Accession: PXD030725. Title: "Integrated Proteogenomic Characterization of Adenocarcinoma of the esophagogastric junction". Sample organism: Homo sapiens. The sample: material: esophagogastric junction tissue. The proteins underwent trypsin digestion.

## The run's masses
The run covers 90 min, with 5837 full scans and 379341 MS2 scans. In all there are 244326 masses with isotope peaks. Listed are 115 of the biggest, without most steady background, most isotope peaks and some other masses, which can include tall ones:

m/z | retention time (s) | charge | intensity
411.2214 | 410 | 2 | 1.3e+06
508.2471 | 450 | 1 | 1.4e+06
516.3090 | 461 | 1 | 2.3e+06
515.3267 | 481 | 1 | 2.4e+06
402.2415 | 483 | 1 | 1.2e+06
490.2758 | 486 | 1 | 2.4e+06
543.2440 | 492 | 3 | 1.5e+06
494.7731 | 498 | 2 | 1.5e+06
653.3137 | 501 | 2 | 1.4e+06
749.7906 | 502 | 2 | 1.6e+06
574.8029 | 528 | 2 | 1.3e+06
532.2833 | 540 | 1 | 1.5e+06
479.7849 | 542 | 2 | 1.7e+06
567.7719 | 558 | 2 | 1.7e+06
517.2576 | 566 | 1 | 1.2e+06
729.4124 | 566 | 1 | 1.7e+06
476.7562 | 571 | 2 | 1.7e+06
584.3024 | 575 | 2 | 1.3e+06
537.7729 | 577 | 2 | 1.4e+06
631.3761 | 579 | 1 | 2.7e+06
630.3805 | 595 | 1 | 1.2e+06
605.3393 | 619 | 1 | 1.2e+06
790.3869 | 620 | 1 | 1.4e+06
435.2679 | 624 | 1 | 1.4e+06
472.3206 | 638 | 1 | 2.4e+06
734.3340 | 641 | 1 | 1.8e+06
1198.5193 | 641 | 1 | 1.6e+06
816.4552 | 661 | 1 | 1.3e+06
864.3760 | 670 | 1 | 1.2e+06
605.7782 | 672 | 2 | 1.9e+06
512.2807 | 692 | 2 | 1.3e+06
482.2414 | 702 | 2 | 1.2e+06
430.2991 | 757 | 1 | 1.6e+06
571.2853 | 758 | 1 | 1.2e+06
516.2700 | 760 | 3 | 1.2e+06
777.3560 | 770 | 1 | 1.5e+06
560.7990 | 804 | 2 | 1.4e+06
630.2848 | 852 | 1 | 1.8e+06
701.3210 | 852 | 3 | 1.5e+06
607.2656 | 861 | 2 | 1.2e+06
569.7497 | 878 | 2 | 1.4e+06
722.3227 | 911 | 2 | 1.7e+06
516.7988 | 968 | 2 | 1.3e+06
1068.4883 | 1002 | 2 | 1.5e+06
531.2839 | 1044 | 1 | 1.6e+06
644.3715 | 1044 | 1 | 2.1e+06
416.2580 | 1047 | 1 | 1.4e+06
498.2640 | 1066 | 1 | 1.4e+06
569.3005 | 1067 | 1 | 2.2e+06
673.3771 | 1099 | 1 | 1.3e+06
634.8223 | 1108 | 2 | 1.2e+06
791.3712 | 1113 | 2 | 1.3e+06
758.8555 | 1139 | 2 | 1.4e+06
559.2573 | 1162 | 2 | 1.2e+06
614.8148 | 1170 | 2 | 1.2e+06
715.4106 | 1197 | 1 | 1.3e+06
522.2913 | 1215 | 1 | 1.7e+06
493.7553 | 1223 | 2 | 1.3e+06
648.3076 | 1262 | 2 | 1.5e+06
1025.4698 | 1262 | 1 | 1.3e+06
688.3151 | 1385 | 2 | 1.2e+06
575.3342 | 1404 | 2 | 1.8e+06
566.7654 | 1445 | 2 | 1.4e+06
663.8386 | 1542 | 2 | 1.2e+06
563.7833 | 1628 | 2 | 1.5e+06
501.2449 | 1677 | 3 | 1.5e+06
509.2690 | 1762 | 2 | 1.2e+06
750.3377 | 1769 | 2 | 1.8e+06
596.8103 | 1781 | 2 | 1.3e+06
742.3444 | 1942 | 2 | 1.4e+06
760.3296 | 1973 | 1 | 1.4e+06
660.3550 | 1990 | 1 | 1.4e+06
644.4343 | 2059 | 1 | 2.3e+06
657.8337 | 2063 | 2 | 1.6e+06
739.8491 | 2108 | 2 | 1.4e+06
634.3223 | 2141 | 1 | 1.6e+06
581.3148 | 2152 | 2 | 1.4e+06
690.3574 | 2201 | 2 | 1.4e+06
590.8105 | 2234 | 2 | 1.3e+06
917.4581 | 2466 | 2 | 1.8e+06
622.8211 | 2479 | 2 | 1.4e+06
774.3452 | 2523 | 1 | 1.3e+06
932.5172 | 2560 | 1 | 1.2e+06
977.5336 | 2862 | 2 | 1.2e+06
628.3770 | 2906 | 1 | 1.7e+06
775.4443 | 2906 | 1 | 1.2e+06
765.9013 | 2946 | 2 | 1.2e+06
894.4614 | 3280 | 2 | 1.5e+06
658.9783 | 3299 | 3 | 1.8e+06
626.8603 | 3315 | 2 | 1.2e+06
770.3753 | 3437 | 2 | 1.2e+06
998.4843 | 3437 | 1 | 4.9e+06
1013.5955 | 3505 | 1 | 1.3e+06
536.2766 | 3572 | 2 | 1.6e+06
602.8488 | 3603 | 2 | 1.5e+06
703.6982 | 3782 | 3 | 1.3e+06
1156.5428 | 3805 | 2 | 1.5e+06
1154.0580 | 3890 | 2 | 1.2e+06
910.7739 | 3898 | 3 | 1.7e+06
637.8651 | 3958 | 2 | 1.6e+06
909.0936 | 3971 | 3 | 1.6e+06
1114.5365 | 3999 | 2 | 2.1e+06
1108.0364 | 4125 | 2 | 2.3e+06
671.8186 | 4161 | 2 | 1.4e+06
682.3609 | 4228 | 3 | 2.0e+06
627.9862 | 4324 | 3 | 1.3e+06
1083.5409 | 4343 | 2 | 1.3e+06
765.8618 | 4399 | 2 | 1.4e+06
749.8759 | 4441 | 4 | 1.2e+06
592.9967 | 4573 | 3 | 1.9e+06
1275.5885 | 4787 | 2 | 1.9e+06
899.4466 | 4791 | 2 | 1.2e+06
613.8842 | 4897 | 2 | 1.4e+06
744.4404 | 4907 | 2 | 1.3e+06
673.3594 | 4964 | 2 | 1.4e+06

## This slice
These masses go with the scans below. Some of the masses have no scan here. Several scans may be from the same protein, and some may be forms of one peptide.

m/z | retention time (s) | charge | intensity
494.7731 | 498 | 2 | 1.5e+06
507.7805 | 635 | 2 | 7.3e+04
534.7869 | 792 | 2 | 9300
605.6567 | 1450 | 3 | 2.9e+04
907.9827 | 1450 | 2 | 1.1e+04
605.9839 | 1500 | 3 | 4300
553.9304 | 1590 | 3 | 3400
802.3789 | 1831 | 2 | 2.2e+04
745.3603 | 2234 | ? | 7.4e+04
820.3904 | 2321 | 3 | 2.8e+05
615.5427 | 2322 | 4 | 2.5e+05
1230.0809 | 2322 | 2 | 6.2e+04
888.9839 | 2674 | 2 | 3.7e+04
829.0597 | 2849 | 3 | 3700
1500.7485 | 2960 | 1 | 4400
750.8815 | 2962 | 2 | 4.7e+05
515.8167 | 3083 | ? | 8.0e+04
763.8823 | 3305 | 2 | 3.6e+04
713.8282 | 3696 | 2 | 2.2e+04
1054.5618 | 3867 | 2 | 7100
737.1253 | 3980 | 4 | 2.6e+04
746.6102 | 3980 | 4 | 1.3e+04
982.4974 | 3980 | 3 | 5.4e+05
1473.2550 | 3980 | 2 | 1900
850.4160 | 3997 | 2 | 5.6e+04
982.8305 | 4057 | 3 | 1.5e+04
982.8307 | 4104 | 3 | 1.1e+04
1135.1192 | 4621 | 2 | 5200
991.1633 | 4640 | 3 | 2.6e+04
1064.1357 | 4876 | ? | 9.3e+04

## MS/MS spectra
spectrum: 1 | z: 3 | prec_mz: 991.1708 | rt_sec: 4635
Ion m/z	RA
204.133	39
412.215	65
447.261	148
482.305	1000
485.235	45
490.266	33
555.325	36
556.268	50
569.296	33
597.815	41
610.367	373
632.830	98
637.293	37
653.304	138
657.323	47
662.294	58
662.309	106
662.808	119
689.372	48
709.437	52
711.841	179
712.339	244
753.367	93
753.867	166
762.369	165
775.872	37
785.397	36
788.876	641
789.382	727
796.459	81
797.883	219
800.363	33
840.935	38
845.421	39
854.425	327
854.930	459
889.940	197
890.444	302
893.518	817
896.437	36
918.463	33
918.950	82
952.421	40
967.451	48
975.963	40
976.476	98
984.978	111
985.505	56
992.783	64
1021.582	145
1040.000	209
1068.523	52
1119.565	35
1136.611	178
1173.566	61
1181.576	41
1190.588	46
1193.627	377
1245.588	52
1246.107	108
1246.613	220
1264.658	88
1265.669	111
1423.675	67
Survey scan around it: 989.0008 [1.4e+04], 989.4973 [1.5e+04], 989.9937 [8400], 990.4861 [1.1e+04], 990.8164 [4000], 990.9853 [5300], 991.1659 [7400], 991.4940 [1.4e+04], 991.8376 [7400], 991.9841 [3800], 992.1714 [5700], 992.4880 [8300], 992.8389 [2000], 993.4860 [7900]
Ions assigned: 482.305: y(4), 610.367: y(5) +Q, 709.437: y(6) +V, 796.459: y(7) +S, 893.518: y(8) +P, 447.261: y(8)++, 1021.582: y(9) +Q, 1136.611: y(10) +D, 1193.627: y(11) +G, 1264.658: y(12) +A, 632.830: y(12)++, 689.372: y(13)++ +L, 653.304: b(6), 662.309: b(12)++, 711.841: b(13)++ +V, 762.369: b(14)++ +T, 797.883: b(15)++ +A, 854.425: b(16)++ +L, 889.940: b(17)++ +A, 918.463: b(18)++ +G, 975.963: b(19)++ +D, 1040.000: b(20)++ +Q, 1181.576: b(23)++ +PSV, 1245.588: b(24)++ +Q, 1119.565: y(10)-NH3, 753.367: b(14)-H2O++, 753.867: b(14)-NH3++, 788.876: b(15)-H2O++, 789.382: b(15)-NH3++, 845.421: b(16)-H2O++, 967.451: b(19)-NH3++, 985.505: parent-NH3+++, 412.215: internal QPSV, 662.808: b(12)++ isotope, 712.339: b(13)++ isotope, 854.930: b(16)++ isotope, 890.444: b(17)++ isotope, 1265.669: y(12) isotope
Suggested sequence: (+26)-FGGEHVPNSPFQVTALAGDQPSVQPPLR
ID confidence: tentative, 40%
Protein: Filamin-A (FLNA, P21333), if the peptide is right

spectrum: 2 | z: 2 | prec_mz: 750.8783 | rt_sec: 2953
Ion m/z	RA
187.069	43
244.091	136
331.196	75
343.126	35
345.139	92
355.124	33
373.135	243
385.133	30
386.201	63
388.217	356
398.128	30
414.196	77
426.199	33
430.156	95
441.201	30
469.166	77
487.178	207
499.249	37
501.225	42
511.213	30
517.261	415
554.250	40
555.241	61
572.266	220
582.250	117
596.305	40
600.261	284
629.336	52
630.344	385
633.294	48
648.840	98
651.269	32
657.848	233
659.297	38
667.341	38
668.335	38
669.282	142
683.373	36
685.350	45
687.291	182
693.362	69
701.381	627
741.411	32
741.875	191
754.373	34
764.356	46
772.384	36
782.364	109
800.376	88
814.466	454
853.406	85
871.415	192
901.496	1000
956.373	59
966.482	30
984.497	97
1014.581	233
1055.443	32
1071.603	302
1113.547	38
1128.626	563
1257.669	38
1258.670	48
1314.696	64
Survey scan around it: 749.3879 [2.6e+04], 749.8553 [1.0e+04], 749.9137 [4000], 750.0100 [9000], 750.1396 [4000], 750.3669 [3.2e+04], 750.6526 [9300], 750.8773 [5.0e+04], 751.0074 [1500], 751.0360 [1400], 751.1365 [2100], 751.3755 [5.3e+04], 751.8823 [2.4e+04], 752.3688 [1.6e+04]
Ions assigned: 331.196: y(3) +PSK, 388.217: y(4) +G, 517.261: y(5) +E, 630.344: y(6) +I, 701.381: y(7) +A, 814.466: y(8) +L, 901.496: y(9) +S, 1014.581: y(10) +L, 1071.603: y(11) +G, 1128.626: y(12) +G, 1257.669: y(13) +E, 629.336: y(13)++, 1314.696: y(14) +G, 657.848: y(14)++, 693.362: y(15)++ +A, 187.069: b(2) +DA, 244.091: b(3) +G, 373.135: b(4) +E, 430.156: b(5) +G, 487.178: b(6) +G, 600.261: b(7) +L, 687.291: b(8) +S, 800.376: b(9) +L, 871.415: b(10) +A, 984.497: b(11) +I, 1113.547: b(12) +E, 499.249: y(5)-H2O, 683.373: y(7)-H2O, 648.840: y(14)-H2O++, 355.124: b(4)-H2O, 469.166: b(6)-H2O, 582.250: b(7)-H2O, 669.282: b(8)-H2O, 782.364: b(9)-H2O, 853.406: b(10)-H2O, 966.482: b(11)-H2O, 345.139: a(4), 572.266: a(7), 659.297: a(8), 772.384: a(9), 741.875: parent-H2O++, 1258.670: y(13) isotope
Suggested sequence: DAGEGGLSLAIEGPSK
ID confidence: confident, 99%
Protein: Filamin-A (FLNA, P21333)

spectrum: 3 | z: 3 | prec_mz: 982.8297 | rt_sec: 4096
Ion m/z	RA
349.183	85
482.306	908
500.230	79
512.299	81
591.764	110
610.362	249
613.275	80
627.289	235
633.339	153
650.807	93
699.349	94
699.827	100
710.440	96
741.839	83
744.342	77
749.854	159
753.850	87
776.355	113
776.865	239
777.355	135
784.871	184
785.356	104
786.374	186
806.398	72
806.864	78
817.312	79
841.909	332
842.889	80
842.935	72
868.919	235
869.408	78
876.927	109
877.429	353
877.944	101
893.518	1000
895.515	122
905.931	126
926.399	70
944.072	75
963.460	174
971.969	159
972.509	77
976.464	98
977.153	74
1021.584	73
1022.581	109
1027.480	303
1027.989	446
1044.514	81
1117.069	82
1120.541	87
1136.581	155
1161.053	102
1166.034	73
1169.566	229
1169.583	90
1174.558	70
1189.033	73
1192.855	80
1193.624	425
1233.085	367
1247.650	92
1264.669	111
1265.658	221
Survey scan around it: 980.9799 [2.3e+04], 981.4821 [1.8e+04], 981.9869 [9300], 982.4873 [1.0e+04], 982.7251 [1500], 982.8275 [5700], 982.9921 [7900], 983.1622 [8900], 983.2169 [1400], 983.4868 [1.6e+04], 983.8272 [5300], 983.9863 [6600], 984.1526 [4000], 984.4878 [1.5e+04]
Ions assigned: 482.306: y(4), 610.362: y(5) +Q, 893.518: y(8) +PSV, 1021.584: y(9) +Q, 1193.624: y(11) +GD, 1264.669: y(12) +A, 627.289: b(6), 926.399: b(9) +PN(deam)S, 749.854: b(14)++, 785.356: b(15)++ +A, 841.909: b(16)++ +L, 877.429: b(17)++ +A, 905.931: b(18)++ +G, 963.460: b(19)++ +D, 1027.480: b(20)++ +Q, 1233.085: b(24)++, 1247.650: y(12)-NH3, 776.355: b(15)-H2O++, 776.865: b(15)-NH3++, 868.919: b(17)-NH3++, 977.153: parent-NH3+++, 1027.989: b(20)++ isotope
Suggested sequence: FGGEHVPN(deam)SPFQVTALAGDQPSVQPPLR
ID confidence: fairly confident, 85%
Protein: Filamin-A (FLNA, P21333)

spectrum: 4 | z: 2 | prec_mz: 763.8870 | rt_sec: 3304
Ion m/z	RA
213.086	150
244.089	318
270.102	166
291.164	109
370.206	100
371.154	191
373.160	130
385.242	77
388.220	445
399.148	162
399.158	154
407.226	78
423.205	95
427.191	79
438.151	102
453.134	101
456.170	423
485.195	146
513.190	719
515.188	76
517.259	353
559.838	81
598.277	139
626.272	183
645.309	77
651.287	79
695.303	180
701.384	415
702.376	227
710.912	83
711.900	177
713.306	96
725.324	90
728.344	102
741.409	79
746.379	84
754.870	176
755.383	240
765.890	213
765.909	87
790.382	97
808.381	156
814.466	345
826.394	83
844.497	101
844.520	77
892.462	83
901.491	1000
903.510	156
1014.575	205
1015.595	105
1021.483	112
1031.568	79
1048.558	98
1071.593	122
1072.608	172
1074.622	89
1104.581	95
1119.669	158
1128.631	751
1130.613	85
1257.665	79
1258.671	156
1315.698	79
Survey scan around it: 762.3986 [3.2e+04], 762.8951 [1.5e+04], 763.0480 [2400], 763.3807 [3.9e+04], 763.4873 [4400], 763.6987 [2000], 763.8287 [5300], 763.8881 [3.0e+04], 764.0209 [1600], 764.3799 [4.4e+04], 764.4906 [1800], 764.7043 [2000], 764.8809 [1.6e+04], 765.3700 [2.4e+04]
Relative to scan 2, this peptide measures about 26.02 Da heavier. The peaks in common include that scan's y(5), y(7), y(8), y(9), y(10), y(11), y(12) and y(13). Moved by the same mass: scan 2's b(2) to 213.086, b(3) to 270.102, b(4) to 399.148, b(5) to 456.170, b(6) to 513.190.
Ions assigned: 388.220: y(4), 517.259: y(5) +E, 701.384: y(7) +AI, 814.466: y(8) +L, 901.491: y(9) +S, 1014.575: y(10) +L, 1071.593: y(11) +G, 1128.631: y(12) +G, 1257.665: y(13) +E, 213.086: b(2) +(+26)-DA, 270.102: b(3) +G, 399.148: b(4) +E, 456.170: b(5) +G, 513.190: b(6) +G, 626.272: b(7) +L, 713.306: b(8) +S, 826.394: b(9) +L, 370.206: y(4)-H2O, 438.151: b(5)-H2O, 695.303: b(8)-H2O, 808.381: b(9)-H2O, 371.154: a(4), 485.195: a(6), 598.277: a(7), 754.870: parent-H2O++, 755.383: parent-NH3++, 244.089: internal GEG, 385.242: internal LSLA
Suggested sequence: (+26)-DAGEGGLSLAIEGPSK
ID confidence: fairly confident, 90%
Protein: Filamin-A (FLNA, P21333)

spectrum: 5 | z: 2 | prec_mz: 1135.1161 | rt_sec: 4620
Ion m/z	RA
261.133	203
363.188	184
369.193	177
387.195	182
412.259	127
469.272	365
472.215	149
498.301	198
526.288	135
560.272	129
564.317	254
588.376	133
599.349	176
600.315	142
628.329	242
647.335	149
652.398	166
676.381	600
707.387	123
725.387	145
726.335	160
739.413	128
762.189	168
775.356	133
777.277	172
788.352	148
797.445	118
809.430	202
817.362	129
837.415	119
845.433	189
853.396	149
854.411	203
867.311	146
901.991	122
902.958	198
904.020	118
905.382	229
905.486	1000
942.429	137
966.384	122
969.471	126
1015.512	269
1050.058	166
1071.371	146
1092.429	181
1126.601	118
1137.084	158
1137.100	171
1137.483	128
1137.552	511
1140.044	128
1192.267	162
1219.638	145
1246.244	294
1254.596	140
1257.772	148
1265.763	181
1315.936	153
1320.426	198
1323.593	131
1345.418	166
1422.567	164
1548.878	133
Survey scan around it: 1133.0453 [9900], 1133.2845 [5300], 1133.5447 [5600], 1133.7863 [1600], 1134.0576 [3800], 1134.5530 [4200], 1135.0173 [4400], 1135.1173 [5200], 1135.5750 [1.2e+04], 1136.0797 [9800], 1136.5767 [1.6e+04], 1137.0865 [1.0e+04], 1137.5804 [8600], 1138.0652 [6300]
Ions assigned: 363.188: y(3) +DTK, 676.381: y(6) +ITV, 1050.058: y(21)++, 469.272: b(6), 526.288: b(7) +G, 498.301: a(7), 1126.601: parent-NH3++
Suggested sequence: GLGAGIGPTIQIGEETVITVDTK
ID confidence: doubtful, 35%
Protein: Filamin-A (FLNA, P21333), if the peptide is right

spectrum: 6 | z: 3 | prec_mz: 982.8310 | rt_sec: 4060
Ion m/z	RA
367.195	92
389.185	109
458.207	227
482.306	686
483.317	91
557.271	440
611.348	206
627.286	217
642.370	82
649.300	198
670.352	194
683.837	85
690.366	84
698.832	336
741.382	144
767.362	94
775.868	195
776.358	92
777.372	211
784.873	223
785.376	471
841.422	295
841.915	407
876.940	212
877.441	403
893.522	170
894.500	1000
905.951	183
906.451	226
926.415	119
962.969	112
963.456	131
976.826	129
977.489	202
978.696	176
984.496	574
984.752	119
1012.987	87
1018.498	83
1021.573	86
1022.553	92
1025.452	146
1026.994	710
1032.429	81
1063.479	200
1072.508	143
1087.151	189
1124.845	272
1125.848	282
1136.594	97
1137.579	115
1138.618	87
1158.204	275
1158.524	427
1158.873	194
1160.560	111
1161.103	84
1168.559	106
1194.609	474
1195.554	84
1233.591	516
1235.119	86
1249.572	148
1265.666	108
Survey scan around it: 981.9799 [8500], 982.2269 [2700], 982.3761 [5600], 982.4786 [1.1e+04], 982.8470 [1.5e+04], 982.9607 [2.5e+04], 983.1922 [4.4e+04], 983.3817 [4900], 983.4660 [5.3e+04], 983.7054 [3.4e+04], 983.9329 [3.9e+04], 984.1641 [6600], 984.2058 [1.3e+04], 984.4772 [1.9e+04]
Ions assigned: 482.306: y(4), 611.348: y(5) +Q(deam), 894.500: y(8) +PSV, 1022.553: y(9) +Q, 1137.579: y(10) +D, 1194.609: y(11) +G, 1265.666: y(12) +A, 627.286: b(6), 649.300: b(12)++, 698.832: b(13)++ +V, 784.873: b(15)++ +TA, 841.422: b(16)++ +L, 876.940: b(17)++ +A, 962.969: b(19)++ +GD, 1026.994: b(20)++ +Q, 1168.559: b(23)++ +PSV, 775.868: b(15)-H2O++, 776.358: b(15)-NH3++, 1018.498: b(20)-NH3++, 976.826: parent-H2O+++, 877.441: b(17)++ isotope
Suggested sequence: FGGEHVPNSPFQVTALAGDQPSVQ(deam)PPLR
ID confidence: fairly confident, 90%
Protein: Filamin-A (FLNA, P21333)

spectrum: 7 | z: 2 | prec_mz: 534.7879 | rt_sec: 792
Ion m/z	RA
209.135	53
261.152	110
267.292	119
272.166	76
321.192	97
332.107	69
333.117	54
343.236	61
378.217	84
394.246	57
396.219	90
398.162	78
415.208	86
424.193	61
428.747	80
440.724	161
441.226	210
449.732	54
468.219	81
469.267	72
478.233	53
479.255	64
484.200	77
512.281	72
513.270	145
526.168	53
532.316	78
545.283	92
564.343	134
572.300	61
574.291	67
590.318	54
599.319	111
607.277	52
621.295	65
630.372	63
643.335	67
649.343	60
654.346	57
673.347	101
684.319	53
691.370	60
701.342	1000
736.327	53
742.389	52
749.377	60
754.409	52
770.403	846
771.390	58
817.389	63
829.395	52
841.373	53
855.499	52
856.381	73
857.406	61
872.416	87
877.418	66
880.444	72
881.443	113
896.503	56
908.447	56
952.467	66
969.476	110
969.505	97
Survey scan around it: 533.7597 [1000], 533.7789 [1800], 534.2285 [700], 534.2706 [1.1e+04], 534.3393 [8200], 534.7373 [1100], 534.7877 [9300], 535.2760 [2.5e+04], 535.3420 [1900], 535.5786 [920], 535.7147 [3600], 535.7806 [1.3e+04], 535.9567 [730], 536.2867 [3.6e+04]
Ions assigned: 261.152: y(2) +NK, 572.300: y(5) +IT(-h2o)D, 673.347: y(6) +T, 770.403: y(7) +P, 449.732: y(8)++ +Q, 969.505: y(9) +A, 396.219: b(4), 880.444: y(8)-H2O, 881.443: y(8)-NH3, 440.724: y(8)-H2O++, 441.226: y(8)-NH3++, 952.467: y(9)-NH3, 378.217: b(4)-H2O, 479.255: b(5)-H2O
Suggested sequence: VAQPTIT(-h2o)DNK
ID confidence: tentative, 40%
Alternative assignments: VAQPTITD(-h2o)NK [doubtful, 35%]; VAQPT(-h2o)ITDNK [doubtful, 15%]
These differ only in where the modification sits.
Protein: Filamin-A (FLNA, P21333)

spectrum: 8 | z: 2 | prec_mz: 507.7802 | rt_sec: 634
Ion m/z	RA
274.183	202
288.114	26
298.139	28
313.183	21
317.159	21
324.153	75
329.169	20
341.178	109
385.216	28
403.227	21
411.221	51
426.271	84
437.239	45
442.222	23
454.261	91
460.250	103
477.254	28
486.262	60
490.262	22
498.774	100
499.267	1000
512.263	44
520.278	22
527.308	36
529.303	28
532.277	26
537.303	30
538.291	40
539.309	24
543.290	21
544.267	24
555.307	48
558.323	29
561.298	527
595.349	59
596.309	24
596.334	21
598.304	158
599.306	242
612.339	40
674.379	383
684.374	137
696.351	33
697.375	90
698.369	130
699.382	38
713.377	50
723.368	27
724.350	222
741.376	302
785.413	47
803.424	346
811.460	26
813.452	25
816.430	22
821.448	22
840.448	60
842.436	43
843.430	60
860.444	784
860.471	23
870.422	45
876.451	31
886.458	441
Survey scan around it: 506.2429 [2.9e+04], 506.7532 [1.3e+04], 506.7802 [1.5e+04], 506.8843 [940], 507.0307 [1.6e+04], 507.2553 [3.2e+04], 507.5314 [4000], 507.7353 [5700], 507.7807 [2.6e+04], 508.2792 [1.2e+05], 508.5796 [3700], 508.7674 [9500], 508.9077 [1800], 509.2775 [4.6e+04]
Ions assigned: 274.183: y(2) +VR, 403.227: y(3) +E, 460.250: y(4) +G, 561.298: y(5) +T, 674.379: y(6) +I, 803.424: y(7) +E, 860.444: y(8) +G, 341.178: b(3) +(+26)-KGE, 454.261: b(4) +I, 555.307: b(5) +T, 612.339: b(6) +G, 741.376: b(7) +E, 840.448: b(8) +V, 385.216: y(3)-H2O, 543.290: y(5)-H2O, 544.267: y(5)-NH3, 785.413: y(7)-H2O, 842.436: y(8)-H2O, 843.430: y(8)-NH3, 324.153: b(3)-NH3, 437.239: b(4)-NH3, 537.303: b(5)-H2O, 538.291: b(5)-NH3, 723.368: b(7)-H2O, 724.350: b(7)-NH3, 313.183: a(3), 426.271: a(4), 713.377: a(7), 498.774: parent-H2O++, 499.267: parent-NH3++
Suggested sequence: (+26)-KGEITGEVR
ID confidence: tentative, 45%
Alternative assignments: (+26)-KGELTGEVR [tentative, 45%]
The I/L forms fit the peaks equally well.
Protein: Filamin-A (FLNA, P21333) (or a close relative)

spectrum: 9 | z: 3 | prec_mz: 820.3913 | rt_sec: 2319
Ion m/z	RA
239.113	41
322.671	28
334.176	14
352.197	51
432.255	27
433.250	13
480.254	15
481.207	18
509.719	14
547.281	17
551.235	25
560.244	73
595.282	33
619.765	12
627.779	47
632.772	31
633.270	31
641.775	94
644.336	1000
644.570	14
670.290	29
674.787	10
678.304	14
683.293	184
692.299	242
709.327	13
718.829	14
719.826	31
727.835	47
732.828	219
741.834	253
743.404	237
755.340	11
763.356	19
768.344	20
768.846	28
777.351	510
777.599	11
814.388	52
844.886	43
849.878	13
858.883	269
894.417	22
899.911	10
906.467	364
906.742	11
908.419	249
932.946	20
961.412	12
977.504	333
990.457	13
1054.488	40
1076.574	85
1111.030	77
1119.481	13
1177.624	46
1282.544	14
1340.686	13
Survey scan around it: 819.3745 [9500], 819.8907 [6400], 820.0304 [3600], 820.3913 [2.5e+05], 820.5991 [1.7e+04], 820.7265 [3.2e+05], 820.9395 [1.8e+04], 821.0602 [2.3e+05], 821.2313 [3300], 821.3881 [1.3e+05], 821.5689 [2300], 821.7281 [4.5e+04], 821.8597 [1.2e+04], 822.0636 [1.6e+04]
Ions assigned: 432.255: y(4), 547.281: y(5) +D, 644.336: y(6) +P, 322.671: y(6)++, 743.404: y(7) +V, 906.467: y(8) +Y, 977.504: y(9) +A, 1076.574: y(10) +V, 1177.624: y(11) +T, 1340.686: y(12) +Y, 932.946: y(17)++, 990.457: y(18)++ +D, 1054.488: y(19)++ +Q, 1111.030: y(20)++ +I, 239.113: b(2) +TH, 352.197: b(3) +I, 480.254: b(4) +Q, 595.282: b(5) +D, 709.327: b(6) +N, 961.412: b(8) +HD, 481.207: b(8)++, 509.719: b(9)++ +G, 1119.481: b(10) +T, 560.244: b(10)++, 1282.544: b(11) +Y, 641.775: b(11)++, 692.299: b(12)++ +T, 741.834: b(13)++ +V, 777.351: b(14)++ +A, 858.883: b(15)++ +Y, 908.419: b(16)++ +V, 551.235: b(10)-H2O++, 632.772: b(11)-H2O++, 683.293: b(12)-H2O++, 732.828: b(13)-H2O++, 768.344: b(14)-H2O++, 849.878: b(15)-H2O++, 899.911: b(16)-NH3++, 814.388: parent-H2O+++, 334.176: internal VAY, 633.270: b(11)-H2O++ isotope, 768.846: b(14)-H2O++ isotope
Suggested sequence: THIQDNHDGTYTVAYVPDVTGR
ID confidence: confident, 99%
Protein: Filamin-A (FLNA, P21333)

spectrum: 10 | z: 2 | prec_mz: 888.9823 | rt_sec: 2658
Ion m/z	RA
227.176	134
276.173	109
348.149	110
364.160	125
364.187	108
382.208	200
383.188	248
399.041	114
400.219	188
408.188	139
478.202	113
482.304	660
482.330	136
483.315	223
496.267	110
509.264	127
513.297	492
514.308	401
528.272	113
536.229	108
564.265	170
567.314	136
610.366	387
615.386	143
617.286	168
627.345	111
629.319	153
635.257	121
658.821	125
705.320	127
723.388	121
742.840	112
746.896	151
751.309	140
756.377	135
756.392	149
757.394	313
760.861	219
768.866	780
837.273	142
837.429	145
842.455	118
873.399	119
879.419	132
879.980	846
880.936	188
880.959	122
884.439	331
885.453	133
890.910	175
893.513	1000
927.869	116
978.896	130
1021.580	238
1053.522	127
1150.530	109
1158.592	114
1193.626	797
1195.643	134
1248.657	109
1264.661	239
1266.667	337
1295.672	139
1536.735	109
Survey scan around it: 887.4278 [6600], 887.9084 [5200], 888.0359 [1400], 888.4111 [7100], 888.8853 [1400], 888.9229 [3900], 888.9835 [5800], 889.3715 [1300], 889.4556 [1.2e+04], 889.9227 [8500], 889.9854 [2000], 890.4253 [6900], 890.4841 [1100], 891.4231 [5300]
Compared with scan 3, the neutral mass is about 1169.52 Da lighter. The peaks in common include scan 3's y(4), y(5), y(8), y(9), y(11) and y(12).
Ions assigned: 482.304: y(4), 610.366: y(5) +Q, 893.513: y(8) +PSV, 1021.580: y(9) +Q, 1193.626: y(11) +GD, 1264.661: y(12) +A, 400.219: b(4), 513.297: b(5) +L, 756.392: b(8) +AGD, 884.439: b(9) +Q, 1295.672: b(13), 382.208: b(4)-H2O, 383.188: b(4)-NH3, 496.267: b(5)-NH3, 567.314: b(6)-NH3, 879.980: parent-H2O++
Suggested sequence: QVTALAGDQPSVQPPLR
ID confidence: fairly confident, 90%
Protein: Filamin-A (FLNA, P21333)

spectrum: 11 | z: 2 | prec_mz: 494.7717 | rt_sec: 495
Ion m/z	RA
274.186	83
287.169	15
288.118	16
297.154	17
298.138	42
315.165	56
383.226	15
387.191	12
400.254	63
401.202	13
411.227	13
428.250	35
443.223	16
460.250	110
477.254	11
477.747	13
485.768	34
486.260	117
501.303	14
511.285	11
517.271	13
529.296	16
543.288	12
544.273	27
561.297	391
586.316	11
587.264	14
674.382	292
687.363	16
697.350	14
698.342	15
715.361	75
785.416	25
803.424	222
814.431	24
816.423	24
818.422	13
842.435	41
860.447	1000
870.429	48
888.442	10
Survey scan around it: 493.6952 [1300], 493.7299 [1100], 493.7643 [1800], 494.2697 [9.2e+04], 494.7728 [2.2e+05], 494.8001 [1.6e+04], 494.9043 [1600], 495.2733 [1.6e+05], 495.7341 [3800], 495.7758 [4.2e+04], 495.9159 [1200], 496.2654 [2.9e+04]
Ions assigned: 274.186: y(2) +VR, 460.250: y(4) +GE, 561.297: y(5) +T, 674.382: y(6) +I, 803.424: y(7) +E, 860.447: y(8) +G, 315.165: b(3) +KGE, 428.250: b(4) +I, 529.296: b(5) +T, 586.316: b(6) +G, 715.361: b(7) +E, 814.431: b(8) +V, 443.223: y(4)-NH3, 543.288: y(5)-H2O, 544.273: y(5)-NH3, 785.416: y(7)-H2O, 842.435: y(8)-H2O, 297.154: b(3)-H2O, 298.138: b(3)-NH3, 411.227: b(4)-NH3, 511.285: b(5)-H2O, 697.350: b(7)-H2O, 287.169: a(3), 400.254: a(4), 501.303: a(5), 687.363: a(7), 485.768: parent-H2O++, 486.260: parent-NH3++, 288.118: internal TGE, 401.202: internal GEIT
Suggested sequence: KGEITGEVR
ID confidence: tentative, 50%
Alternative assignments: KGELTGEVR [tentative, 50%]
The I/L forms fit the peaks equally well.
Protein: Filamin-A (FLNA, P21333) (or a close relative)

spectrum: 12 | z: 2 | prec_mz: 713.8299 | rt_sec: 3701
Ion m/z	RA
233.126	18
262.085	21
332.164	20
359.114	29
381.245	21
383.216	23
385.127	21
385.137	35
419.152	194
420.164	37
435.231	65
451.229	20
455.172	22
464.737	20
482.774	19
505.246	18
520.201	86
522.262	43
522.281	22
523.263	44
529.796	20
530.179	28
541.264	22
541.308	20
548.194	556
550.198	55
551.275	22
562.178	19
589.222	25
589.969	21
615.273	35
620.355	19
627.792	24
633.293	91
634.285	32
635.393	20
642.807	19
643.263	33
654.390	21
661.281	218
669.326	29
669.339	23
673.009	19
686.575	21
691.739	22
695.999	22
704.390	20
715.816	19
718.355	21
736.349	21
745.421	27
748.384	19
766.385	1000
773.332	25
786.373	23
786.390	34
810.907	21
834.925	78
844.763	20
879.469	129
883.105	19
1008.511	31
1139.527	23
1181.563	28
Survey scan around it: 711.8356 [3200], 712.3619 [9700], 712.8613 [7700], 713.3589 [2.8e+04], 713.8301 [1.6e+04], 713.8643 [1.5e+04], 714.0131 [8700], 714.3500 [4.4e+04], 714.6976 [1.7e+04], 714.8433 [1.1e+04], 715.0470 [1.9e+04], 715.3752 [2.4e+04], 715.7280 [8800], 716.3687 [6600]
Ions assigned: 435.231: y(3) +PYR, 522.262: y(4) +S, 669.339: y(5) +F, 766.385: y(6) +P, 879.469: y(7) +I, 1008.511: y(8) +E, 419.152: b(4), 548.194: b(5) +E, 661.281: b(6) +I, 505.246: y(4)-NH3, 748.384: y(6)-H2O, 530.179: b(5)-H2O, 643.263: b(6)-H2O, 520.201: a(5)
Suggested sequence: (+26)-YGGDEIPFSPYR
ID confidence: fairly confident, 90%
Protein: Filamin-A (FLNA, P21333)

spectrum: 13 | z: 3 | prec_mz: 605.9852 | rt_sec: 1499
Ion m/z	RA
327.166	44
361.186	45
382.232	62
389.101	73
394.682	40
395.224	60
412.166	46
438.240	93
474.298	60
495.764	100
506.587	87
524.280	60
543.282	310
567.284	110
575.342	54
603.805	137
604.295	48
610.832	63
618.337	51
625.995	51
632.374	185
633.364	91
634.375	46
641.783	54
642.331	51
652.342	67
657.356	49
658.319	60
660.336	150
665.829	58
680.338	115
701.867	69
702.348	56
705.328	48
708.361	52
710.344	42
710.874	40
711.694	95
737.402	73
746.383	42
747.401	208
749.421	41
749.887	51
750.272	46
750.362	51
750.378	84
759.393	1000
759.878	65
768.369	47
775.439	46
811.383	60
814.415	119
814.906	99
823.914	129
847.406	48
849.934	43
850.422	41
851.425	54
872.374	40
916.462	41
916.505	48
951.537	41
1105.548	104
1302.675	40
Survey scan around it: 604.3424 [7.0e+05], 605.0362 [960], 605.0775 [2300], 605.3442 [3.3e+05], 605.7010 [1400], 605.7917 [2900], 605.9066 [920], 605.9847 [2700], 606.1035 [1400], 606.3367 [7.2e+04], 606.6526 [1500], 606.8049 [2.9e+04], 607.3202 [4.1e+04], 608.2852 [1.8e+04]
Ions assigned: 474.298: y(4), 575.342: y(5) +T, 632.374: y(6) +G, 747.401: y(7) +D, 495.764: y(9)++ +N(deam)K, 1105.548: y(10) +D, 603.805: y(11)++ +T, 660.336: y(12)++ +I, 710.874: y(13)++ +T, 759.393: y(14)++ +P, 1302.675: y(12)-NH3, 701.867: y(13)-H2O++, 702.348: y(13)-NH3++, 750.378: y(14)-H2O++, 814.415: y(15)-H2O++, 814.906: y(15)-NH3++, 849.934: y(16)-H2O++, 850.422: y(16)-NH3++, 327.166: internal QPT
Suggested sequence: VAQPTITDN(deam)KDGTVTVR
ID confidence: confident, 99%
Protein: Filamin-A (FLNA, P21333)

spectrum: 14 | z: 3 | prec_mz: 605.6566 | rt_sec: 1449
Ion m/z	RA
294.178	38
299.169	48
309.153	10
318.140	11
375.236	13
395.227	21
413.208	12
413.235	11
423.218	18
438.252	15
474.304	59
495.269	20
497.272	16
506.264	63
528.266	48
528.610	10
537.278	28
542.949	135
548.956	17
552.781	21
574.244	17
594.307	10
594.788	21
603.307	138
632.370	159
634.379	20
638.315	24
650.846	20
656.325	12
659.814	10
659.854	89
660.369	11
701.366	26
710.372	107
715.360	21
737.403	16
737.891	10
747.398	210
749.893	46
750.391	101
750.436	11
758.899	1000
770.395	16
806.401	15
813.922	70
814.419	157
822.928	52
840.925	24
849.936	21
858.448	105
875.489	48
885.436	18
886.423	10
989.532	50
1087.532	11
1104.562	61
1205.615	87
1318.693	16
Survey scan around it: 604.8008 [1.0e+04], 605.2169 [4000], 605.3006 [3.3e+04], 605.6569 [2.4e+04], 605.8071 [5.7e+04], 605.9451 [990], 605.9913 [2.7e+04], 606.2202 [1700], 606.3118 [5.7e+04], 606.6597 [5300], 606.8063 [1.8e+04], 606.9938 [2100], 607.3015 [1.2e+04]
Compared with scan 13, this peptide measures about 0.99 Da lighter. The peaks in common include scan 13's y(4), y(6) and y(7). Shifted by that mass, divided by the ion's charge: that scan's y(9)++ to 495.269, y(10) to 1104.562, y(11)++ to 603.307, y(12)++ to 659.854, y(13)++ to 710.372.
Ions assigned: 375.236: y(3) +TVR, 474.304: y(4) +V, 632.370: y(6) +GT, 747.398: y(7) +D, 875.489: y(8) +K, 438.252: y(8)++, 989.532: y(9) +N, 495.269: y(9)++, 1104.562: y(10) +D, 552.781: y(10)++, 1205.615: y(11) +T, 603.307: y(11)++, 1318.693: y(12) +I, 659.854: y(12)++, 710.372: y(13)++ +T, 758.899: y(14)++ +P, 822.928: y(15)++ +Q, 548.956: y(15)+++, 858.448: y(16)++ +A, 299.169: b(3) +VAQ, 497.272: b(5) +PT, 1087.532: y(10)-NH3, 594.307: y(11)-H2O++, 594.788: y(11)-NH3++, 650.846: y(12)-H2O++, 701.366: y(13)-H2O++, 749.893: y(14)-H2O++, 750.391: y(14)-NH3++, 813.922: y(15)-H2O++, 814.419: y(15)-NH3++, 849.936: y(16)-NH3++, 413.235: internal PTIT, 528.266: internal PTITD
Suggested sequence: VAQPTITDNKDGTVTVR
ID confidence: confident, 99%
Protein: Filamin-A (FLNA, P21333)

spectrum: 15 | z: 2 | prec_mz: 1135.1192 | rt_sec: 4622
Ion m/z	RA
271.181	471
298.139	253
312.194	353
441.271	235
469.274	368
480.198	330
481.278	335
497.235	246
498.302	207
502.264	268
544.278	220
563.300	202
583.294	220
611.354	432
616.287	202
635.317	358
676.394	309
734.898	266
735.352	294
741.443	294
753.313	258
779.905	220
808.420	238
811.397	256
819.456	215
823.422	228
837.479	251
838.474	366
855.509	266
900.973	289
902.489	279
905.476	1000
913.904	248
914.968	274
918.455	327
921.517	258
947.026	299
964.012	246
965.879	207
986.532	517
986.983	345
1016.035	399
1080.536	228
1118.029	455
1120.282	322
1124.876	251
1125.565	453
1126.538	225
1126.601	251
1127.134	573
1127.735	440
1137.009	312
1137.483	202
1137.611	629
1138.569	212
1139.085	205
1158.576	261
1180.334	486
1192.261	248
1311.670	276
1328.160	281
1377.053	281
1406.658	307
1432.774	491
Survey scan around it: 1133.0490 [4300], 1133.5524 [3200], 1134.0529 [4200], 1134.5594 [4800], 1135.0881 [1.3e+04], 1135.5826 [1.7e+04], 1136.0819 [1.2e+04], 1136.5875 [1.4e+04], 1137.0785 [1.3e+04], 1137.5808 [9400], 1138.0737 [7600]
Ions assigned: 563.300: y(5), 676.394: y(6) +I, 1432.774: y(13), 900.973: y(17)++, 469.274: b(6), 837.479: b(10), 819.456: b(10)-H2O, 1126.601: parent-NH3++
Suggested sequence: GLGAGIGPTIQIGEETVITVDTK
ID confidence: doubtful, 35%
Alternative assignments: LMNRLLRTVSMLEYFINR [doubtful, 20%]
More than one sequence is compatible with the scan.
Protein: Filamin-A (FLNA, P21333), if the peptide is right

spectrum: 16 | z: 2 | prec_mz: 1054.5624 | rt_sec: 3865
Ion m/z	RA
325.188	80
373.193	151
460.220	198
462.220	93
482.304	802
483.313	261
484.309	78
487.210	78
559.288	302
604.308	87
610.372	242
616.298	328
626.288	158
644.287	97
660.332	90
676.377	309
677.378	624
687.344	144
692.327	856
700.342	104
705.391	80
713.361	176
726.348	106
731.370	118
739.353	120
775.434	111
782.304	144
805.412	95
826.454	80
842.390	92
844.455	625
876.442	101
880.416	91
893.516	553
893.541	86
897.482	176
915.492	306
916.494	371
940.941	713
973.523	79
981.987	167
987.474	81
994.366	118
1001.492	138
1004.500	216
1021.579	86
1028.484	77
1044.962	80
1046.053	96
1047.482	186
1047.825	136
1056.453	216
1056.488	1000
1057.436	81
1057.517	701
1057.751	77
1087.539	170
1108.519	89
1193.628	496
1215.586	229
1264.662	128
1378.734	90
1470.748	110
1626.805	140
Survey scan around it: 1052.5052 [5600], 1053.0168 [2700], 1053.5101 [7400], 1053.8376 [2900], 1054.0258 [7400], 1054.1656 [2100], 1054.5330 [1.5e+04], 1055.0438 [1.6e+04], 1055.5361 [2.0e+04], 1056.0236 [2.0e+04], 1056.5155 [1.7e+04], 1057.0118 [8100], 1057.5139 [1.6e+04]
Compared with scan 10, this peptide measures about 331.16 Da heavier. Recurring here: scan 10's y(4), y(5), y(8), y(9), y(11) and y(12). Shifted by that mass: that scan's b(4) to 731.370 (b(7) here), b(5) to 844.455 (b(8) here), b(8) to 1087.539 (b(11) here), b(9) to 1215.586 (b(12) here), b(13) to 1626.805 (b(16) here).
Ions assigned: 482.304: y(4), 610.372: y(5) +Q, 893.516: y(8) +PSV, 1021.579: y(9) +Q, 1193.628: y(11) +GD, 1264.662: y(12) +A, 460.220: b(4), 559.288: b(5) +V, 660.332: b(6) +T, 731.370: b(7) +A, 844.455: b(8) +L, 915.492: b(9) +A, 1087.539: b(11) +GD, 1215.586: b(12) +Q, 1626.805: b(16), 713.361: b(7)-H2O, 826.454: b(8)-H2O, 897.482: b(9)-H2O, 1046.053: parent-NH3++, 325.188: internal VQP
Suggested sequence: SPFQVTALAGDQPSVQPPLR
ID confidence: confident, 99%
Protein: Filamin-A (FLNA, P21333)

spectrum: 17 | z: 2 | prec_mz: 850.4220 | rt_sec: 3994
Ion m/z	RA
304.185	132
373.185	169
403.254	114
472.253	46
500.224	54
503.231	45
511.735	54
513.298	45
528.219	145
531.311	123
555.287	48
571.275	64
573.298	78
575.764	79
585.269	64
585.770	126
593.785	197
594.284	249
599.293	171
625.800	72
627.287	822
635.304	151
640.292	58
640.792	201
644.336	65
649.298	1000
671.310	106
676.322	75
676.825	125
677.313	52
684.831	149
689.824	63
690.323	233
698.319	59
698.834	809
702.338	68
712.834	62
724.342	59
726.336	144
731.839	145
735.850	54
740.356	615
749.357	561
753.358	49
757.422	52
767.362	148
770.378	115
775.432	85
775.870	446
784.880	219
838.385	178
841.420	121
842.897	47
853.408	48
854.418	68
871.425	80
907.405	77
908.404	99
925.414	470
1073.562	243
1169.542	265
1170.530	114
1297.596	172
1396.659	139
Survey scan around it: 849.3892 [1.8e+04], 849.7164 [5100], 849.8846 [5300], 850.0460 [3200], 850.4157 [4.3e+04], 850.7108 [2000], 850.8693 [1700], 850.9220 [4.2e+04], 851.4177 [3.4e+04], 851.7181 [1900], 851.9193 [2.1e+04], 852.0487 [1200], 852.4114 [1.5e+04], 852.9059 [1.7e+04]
Compared with scan 6, the neutral mass is about 1246.64 Da lighter. Recurring here: scan 6's b(6), b(12)++, b(13)++ and b(15)++.
Ions assigned: 304.185: y(3) +TAL, 403.254: y(4) +V, 531.311: y(5) +Q, 775.432: y(7) +PF, 1073.562: y(10) +PNS, 528.219: b(5), 627.287: b(6) +V, 724.342: b(7) +P, 838.385: b(8) +N, 925.414: b(9) +S, 511.735: b(10)++ +P, 1169.542: b(11) +F, 585.269: b(11)++, 1297.596: b(12) +Q, 649.298: b(12)++, 1396.659: b(13) +V, 698.834: b(13)++, 749.357: b(14)++ +T, 784.880: b(15)++ +A, 513.298: y(5)-H2O, 757.422: y(7)-H2O, 907.405: b(9)-H2O, 503.231: b(10)-NH3++, 640.292: b(12)-H2O++, 640.792: b(12)-NH3++, 689.824: b(13)-H2O++, 690.323: b(13)-NH3++, 740.356: b(14)-H2O++, 775.870: b(15)-H2O++, 500.224: a(5), 599.293: a(6), 841.420: parent-H2O++, 373.185: internal PFQ, 472.253: internal PFQV, 573.298: internal PFQVT, 644.336: internal PFQVTA, 671.310: internal PNSPFQ
Suggested sequence: FGGEHVPNSPFQVTAL
ID confidence: confident, 99%
Protein: Filamin-A (FLNA, P21333)

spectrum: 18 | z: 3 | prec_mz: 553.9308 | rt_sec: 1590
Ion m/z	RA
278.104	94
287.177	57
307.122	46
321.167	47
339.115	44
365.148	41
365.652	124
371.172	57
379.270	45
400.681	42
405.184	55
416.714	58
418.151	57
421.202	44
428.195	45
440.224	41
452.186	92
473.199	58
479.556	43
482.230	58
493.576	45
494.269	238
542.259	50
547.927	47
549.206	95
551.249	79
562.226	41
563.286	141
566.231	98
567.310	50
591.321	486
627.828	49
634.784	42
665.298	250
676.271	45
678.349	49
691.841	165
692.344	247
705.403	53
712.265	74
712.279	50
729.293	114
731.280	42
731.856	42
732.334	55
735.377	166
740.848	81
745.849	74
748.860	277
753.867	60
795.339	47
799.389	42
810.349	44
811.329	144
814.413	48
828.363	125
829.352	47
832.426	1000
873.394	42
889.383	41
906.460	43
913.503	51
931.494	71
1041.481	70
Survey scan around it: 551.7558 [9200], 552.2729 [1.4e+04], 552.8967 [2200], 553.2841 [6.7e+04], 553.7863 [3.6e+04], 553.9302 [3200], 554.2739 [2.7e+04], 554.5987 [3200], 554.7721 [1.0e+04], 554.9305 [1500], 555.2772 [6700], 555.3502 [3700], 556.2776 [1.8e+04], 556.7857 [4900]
Ions assigned: 494.269: y(4), 591.321: y(5) +P, 678.349: y(6) +S, 735.377: y(7) +G, 832.426: y(8) +P, 416.714: y(8)++, 931.494: y(9) +V, 563.286: y(10)++ +H(cam), 691.841: y(12)++ +EQ, 748.860: y(13)++ +N, 729.293: b(5), 365.148: b(5)++, 828.363: b(6) +V, 814.413: y(8)-H2O, 712.265: b(5)-NH3, 810.349: b(6)-H2O, 811.329: b(6)-NH3, 547.927: parent-H2O+++, 452.186: internal EQH(cam), 551.249: internal EQH(cam)V, 566.231: internal NEQH(cam), 692.344: y(12)++ isotope
Suggested sequence: YNEQH(cam)VPGSPFTAR
ID confidence: fairly confident, 90%
Protein: Filamin-A (FLNA, P21333)

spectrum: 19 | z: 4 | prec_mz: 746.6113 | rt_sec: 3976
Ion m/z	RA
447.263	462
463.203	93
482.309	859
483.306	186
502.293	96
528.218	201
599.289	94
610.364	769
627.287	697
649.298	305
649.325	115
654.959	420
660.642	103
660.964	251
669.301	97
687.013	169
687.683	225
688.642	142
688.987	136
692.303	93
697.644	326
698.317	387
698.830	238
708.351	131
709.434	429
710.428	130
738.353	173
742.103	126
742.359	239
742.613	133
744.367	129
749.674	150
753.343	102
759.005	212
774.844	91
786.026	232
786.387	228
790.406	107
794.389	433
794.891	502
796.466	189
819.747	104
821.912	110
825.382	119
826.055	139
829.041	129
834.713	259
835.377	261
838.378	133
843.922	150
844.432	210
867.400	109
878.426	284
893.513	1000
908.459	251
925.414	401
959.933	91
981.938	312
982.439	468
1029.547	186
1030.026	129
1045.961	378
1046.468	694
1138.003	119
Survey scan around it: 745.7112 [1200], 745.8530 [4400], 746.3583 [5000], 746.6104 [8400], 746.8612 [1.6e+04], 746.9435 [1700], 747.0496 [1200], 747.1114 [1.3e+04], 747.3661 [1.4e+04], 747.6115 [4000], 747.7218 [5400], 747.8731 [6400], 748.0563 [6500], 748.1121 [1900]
Ions assigned: 482.309: y(4), 610.364: y(5) +Q, 709.434: y(6) +V, 796.466: y(7) +S, 893.513: y(8) +P, 447.263: y(8)++, 708.351: y(13)++, 794.389: y(15)++ +TA, 843.922: y(16)++ +V, 1030.026: y(19)++ +PFQ, 528.218: b(5), 627.287: b(6) +V, 838.378: b(8) +PN, 925.414: b(9) +S, 463.203: b(9)++, 649.298: b(12)++ +PFQ, 698.830: b(13)++ +V, 981.938: b(19)++, 1045.961: b(20)++ +Q, 1138.003: b(22)++ +PS, 502.293: y(9)-H2O++, 599.289: a(6), 742.103: parent-H2O++++, 742.359: parent-NH3++++, 742.613: parent-NH3++++ isotope, 794.891: y(15)++ isotope, 982.439: b(19)++ isotope, 1046.468: b(20)++ isotope
Suggested sequence: FGGEHVPNSPFQVTALAGDQPSVQPPLR and a calcium ion in place of two protons (+37.947 Da), position not fixed by the fragments
ID confidence: tentative, 40%
Protein: Filamin-A (FLNA, P21333), if the peptide is right

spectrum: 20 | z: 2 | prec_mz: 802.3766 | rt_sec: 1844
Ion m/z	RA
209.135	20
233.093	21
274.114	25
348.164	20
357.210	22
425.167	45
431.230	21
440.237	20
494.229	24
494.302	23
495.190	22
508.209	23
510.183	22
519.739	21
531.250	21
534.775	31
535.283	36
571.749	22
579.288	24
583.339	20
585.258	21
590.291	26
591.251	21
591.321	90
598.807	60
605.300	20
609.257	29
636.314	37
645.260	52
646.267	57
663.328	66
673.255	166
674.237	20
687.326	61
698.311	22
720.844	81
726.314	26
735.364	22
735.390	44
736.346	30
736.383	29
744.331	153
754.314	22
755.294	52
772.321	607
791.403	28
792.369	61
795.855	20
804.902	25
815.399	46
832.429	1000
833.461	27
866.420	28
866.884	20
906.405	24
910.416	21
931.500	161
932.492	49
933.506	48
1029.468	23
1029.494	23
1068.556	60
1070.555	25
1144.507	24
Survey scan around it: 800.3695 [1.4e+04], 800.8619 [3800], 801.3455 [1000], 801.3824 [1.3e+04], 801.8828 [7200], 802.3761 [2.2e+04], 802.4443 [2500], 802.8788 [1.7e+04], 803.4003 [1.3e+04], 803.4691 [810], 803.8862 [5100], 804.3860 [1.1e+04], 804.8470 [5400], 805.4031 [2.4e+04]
Compared with scan 18, the neutral mass is about 56.03 Da lighter. The peaks in common include scan 18's y(5), y(8) and y(9). Shifted by that mass, divided by the ion's charge: scan 18's b(5) to 673.255, b(6) to 772.321, y(13)++ to 720.844.
Ions assigned: 591.321: y(5), 832.429: y(8) +PGS, 931.500: y(9) +V, 1068.556: y(10) +H, 534.775: y(10)++, 598.807: y(11)++ +Q, 663.328: y(12)++ +E, 720.844: y(13)++ +N(deam), 673.255: b(5), 772.321: b(6) +V, 815.399: y(8)-NH3, 590.291: y(11)-NH3++, 754.314: b(6)-H2O, 755.294: b(6)-NH3, 645.260: a(5), 744.331: a(6)
Suggested sequence: YN(deam)EQHVPGSPFTAR
ID confidence: confident, 99%
Protein: Filamin-A (FLNA, P21333)

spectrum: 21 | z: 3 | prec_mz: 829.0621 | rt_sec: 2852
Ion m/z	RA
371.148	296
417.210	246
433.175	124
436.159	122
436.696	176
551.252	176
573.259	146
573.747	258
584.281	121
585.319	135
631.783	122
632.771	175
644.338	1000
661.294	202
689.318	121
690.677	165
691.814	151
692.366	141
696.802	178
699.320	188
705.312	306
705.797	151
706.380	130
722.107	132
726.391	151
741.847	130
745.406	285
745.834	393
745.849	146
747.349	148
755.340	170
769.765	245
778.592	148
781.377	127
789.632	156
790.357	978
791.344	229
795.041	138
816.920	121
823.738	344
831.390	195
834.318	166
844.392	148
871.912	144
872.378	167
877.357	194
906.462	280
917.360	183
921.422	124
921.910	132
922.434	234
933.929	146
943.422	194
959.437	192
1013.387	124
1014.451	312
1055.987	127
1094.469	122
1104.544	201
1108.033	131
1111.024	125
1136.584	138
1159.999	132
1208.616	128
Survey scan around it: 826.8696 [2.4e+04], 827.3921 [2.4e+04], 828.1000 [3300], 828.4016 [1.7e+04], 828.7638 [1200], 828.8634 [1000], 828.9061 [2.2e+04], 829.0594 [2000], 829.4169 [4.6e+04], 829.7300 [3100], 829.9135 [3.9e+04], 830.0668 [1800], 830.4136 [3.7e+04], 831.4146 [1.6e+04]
Ions assigned: nothing assigned
Suggested sequence: unassigned

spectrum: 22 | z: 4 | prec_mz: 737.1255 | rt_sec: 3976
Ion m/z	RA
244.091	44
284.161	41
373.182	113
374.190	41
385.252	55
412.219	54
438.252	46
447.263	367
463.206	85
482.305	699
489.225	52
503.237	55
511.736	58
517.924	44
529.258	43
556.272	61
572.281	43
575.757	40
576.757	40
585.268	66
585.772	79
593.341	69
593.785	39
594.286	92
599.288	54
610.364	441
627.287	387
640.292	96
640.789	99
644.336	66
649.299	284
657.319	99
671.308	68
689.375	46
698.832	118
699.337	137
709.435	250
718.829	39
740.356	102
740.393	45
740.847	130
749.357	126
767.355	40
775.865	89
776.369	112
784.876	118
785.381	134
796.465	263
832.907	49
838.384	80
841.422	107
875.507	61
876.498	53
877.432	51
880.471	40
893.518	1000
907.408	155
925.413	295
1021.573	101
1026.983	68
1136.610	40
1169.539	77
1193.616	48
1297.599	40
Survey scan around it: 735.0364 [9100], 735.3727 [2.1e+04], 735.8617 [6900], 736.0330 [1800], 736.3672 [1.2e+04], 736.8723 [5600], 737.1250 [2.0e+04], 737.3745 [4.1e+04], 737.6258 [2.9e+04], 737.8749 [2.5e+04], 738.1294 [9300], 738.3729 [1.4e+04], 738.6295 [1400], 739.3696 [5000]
Against scan 3, this peptide measures about 0.99 Da lighter. Shared peaks include scan 3's b(6), y(4), y(5), y(8), y(9) and y(11). Shifted by that mass, divided by the ion's charge: that scan's b(9) to 925.413, b(14)++ to 749.357, b(15)++ to 784.876, b(16)++ to 841.422, b(20)++ to 1026.983.
Ions assigned: 385.252: y(3) +PLR, 482.305: y(4) +P, 610.364: y(5) +Q, 709.435: y(6) +V, 796.465: y(7) +S, 893.518: y(8) +P, 447.263: y(8)++, 1021.573: y(9) +Q, 1136.610: y(10) +D, 1193.616: y(11) +G, 689.375: y(13)++ +LA, 627.287: b(6), 838.384: b(8) +PN, 925.413: b(9) +S, 463.206: b(9)++, 511.736: b(10)++ +P, 1169.539: b(11) +F, 585.268: b(11)++, 1297.599: b(12) +Q, 649.299: b(12)++, 698.832: b(13)++ +V, 749.357: b(14)++ +T, 784.876: b(15)++ +A, 841.422: b(16)++ +L, 1026.983: b(20)++, 593.341: y(5)-NH3, 875.507: y(8)-H2O, 876.498: y(8)-NH3, 438.252: y(8)-H2O++, 880.471: y(17)-NH3++, 907.408: b(9)-H2O, 576.757: b(11)-NH3++, 640.292: b(12)-H2O++, 640.789: b(12)-NH3++, 740.356: b(14)-H2O++, 740.847: b(14)-NH3++, 775.865: b(15)-H2O++, 776.369: b(15)-NH3++, 832.907: b(16)-NH3++, 599.288: a(6), 244.091: internal DQ, 284.161: internal PSV, 412.219: internal QPSV, 644.336: internal PFQVTA, 671.308: internal PNSPFQ, 585.772: b(11)++ isotope, 699.337: b(13)++ isotope, 785.381: b(15)++ isotope
Suggested sequence: FGGEHVPNSPFQVTALAGDQPSVQPPLR
ID confidence: confident, 99%
Protein: Filamin-A (FLNA, P21333)

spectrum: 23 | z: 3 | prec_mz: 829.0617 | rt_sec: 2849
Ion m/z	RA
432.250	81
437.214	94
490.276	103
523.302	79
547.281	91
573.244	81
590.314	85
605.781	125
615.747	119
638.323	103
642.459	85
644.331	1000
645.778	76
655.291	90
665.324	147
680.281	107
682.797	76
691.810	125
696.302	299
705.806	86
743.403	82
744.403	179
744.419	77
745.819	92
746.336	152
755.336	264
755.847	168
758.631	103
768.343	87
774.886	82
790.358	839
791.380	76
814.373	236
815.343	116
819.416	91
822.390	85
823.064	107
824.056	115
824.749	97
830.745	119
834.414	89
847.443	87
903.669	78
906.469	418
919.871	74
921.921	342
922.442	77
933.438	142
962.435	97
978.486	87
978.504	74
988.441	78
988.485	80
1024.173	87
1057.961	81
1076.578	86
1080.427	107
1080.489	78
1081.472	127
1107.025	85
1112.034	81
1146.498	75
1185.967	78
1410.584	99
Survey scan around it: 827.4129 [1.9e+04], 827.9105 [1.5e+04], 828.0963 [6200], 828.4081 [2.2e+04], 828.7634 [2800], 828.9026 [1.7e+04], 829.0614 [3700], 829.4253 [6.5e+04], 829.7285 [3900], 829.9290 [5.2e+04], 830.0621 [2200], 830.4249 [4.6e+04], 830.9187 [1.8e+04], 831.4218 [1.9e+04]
Ions assigned: 432.250: y(4), 547.281: y(5) +D, 644.331: y(6) +P, 743.403: y(7) +V, 906.469: y(8) +Y, 1076.578: y(10) +VA, 573.244: b(10)++, 790.358: b(14)++, 645.778: b(11)-H2O++, 696.302: b(12)-H2O++, 746.336: b(13)-NH3++, 823.064: parent-H2O+++
Suggested sequence: (+26)-THIQDNHDGTYTVAYVPDVTGR
ID confidence: doubtful, 30%
Protein: Filamin-A (FLNA, P21333), if the peptide is right

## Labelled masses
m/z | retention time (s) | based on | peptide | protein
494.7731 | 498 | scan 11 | KGEITGEVR (I or L uncertain) | FLNA (or a close relative)
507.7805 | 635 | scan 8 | (+26)-KGEITGEVR (I or L uncertain) | FLNA (or a close relative)
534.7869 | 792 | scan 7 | VAQPTIT(-h2o)DNK (site uncertain) | FLNA
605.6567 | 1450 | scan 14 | VAQPTITDNKDGTVTVR | FLNA
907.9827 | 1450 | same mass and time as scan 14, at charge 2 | VAQPTITDNKDGTVTVR | FLNA
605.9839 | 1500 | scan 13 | VAQPTITDN(deam)KDGTVTVR | FLNA
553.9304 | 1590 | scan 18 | YNEQH(cam)VPGSPFTAR | FLNA
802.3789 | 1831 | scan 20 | YN(deam)EQHVPGSPFTAR | FLNA
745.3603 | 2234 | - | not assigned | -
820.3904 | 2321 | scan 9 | THIQDNHDGTYTVAYVPDVTGR | FLNA
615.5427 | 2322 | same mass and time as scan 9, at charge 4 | THIQDNHDGTYTVAYVPDVTGR | FLNA
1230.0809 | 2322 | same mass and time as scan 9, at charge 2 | THIQDNHDGTYTVAYVPDVTGR | FLNA
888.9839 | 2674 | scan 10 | QVTALAGDQPSVQPPLR | FLNA
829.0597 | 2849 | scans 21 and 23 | (+26)-THIQDNHDGTYTVAYVPDVTGR (only a guess) | FLNA, if the peptide is right
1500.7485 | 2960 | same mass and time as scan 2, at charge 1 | DAGEGGLSLAIEGPSK | FLNA
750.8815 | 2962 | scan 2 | DAGEGGLSLAIEGPSK | FLNA
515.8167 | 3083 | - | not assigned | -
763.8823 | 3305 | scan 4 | (+26)-DAGEGGLSLAIEGPSK | FLNA
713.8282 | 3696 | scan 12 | (+26)-YGGDEIPFSPYR | FLNA
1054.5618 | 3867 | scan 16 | SPFQVTALAGDQPSVQPPLR | FLNA
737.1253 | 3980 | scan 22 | FGGEHVPNSPFQVTALAGDQPSVQPPLR | FLNA
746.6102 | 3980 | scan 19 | FGGEHVPNSPFQVTALAGDQPSVQPPLR with a calcium ion in place of two protons (+37.947 Da) (unlocalised) (only a guess) | FLNA, if the peptide is right
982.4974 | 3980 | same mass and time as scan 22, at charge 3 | FGGEHVPNSPFQVTALAGDQPSVQPPLR | FLNA
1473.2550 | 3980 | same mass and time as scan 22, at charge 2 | FGGEHVPNSPFQVTALAGDQPSVQPPLR | FLNA
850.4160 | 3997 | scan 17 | FGGEHVPNSPFQVTAL | FLNA
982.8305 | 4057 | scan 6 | FGGEHVPNSPFQVTALAGDQPSVQ(deam)PPLR | FLNA
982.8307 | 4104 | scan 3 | FGGEHVPN(deam)SPFQVTALAGDQPSVQPPLR | FLNA
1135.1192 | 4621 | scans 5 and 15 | GLGAGIGPTIQIGEETVITVDTK (only a guess) | FLNA, if the peptide is right
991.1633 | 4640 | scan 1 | (+26)-FGGEHVPNSPFQVTALAGDQPSVQPPLR (only a guess) | FLNA, if the peptide is right
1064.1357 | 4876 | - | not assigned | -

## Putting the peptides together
- Scans 2, 3, 4, 6, 7, 8, 9, 10, 11, 12, 13, 14, 16, 17, 18, 20 and 22: 11 peptides of Filamin-A (FLNA, P21333). These scans cover residues 1594-1615, 1622-1633, 1726-1753, 1801-1809, 1815-1831, 1892-1907 and 1938-1951 of its 2647 residues. 1 of the peptides could also come from a close relative. Scans 1, 5, 15, 19 and 23 may belong here too.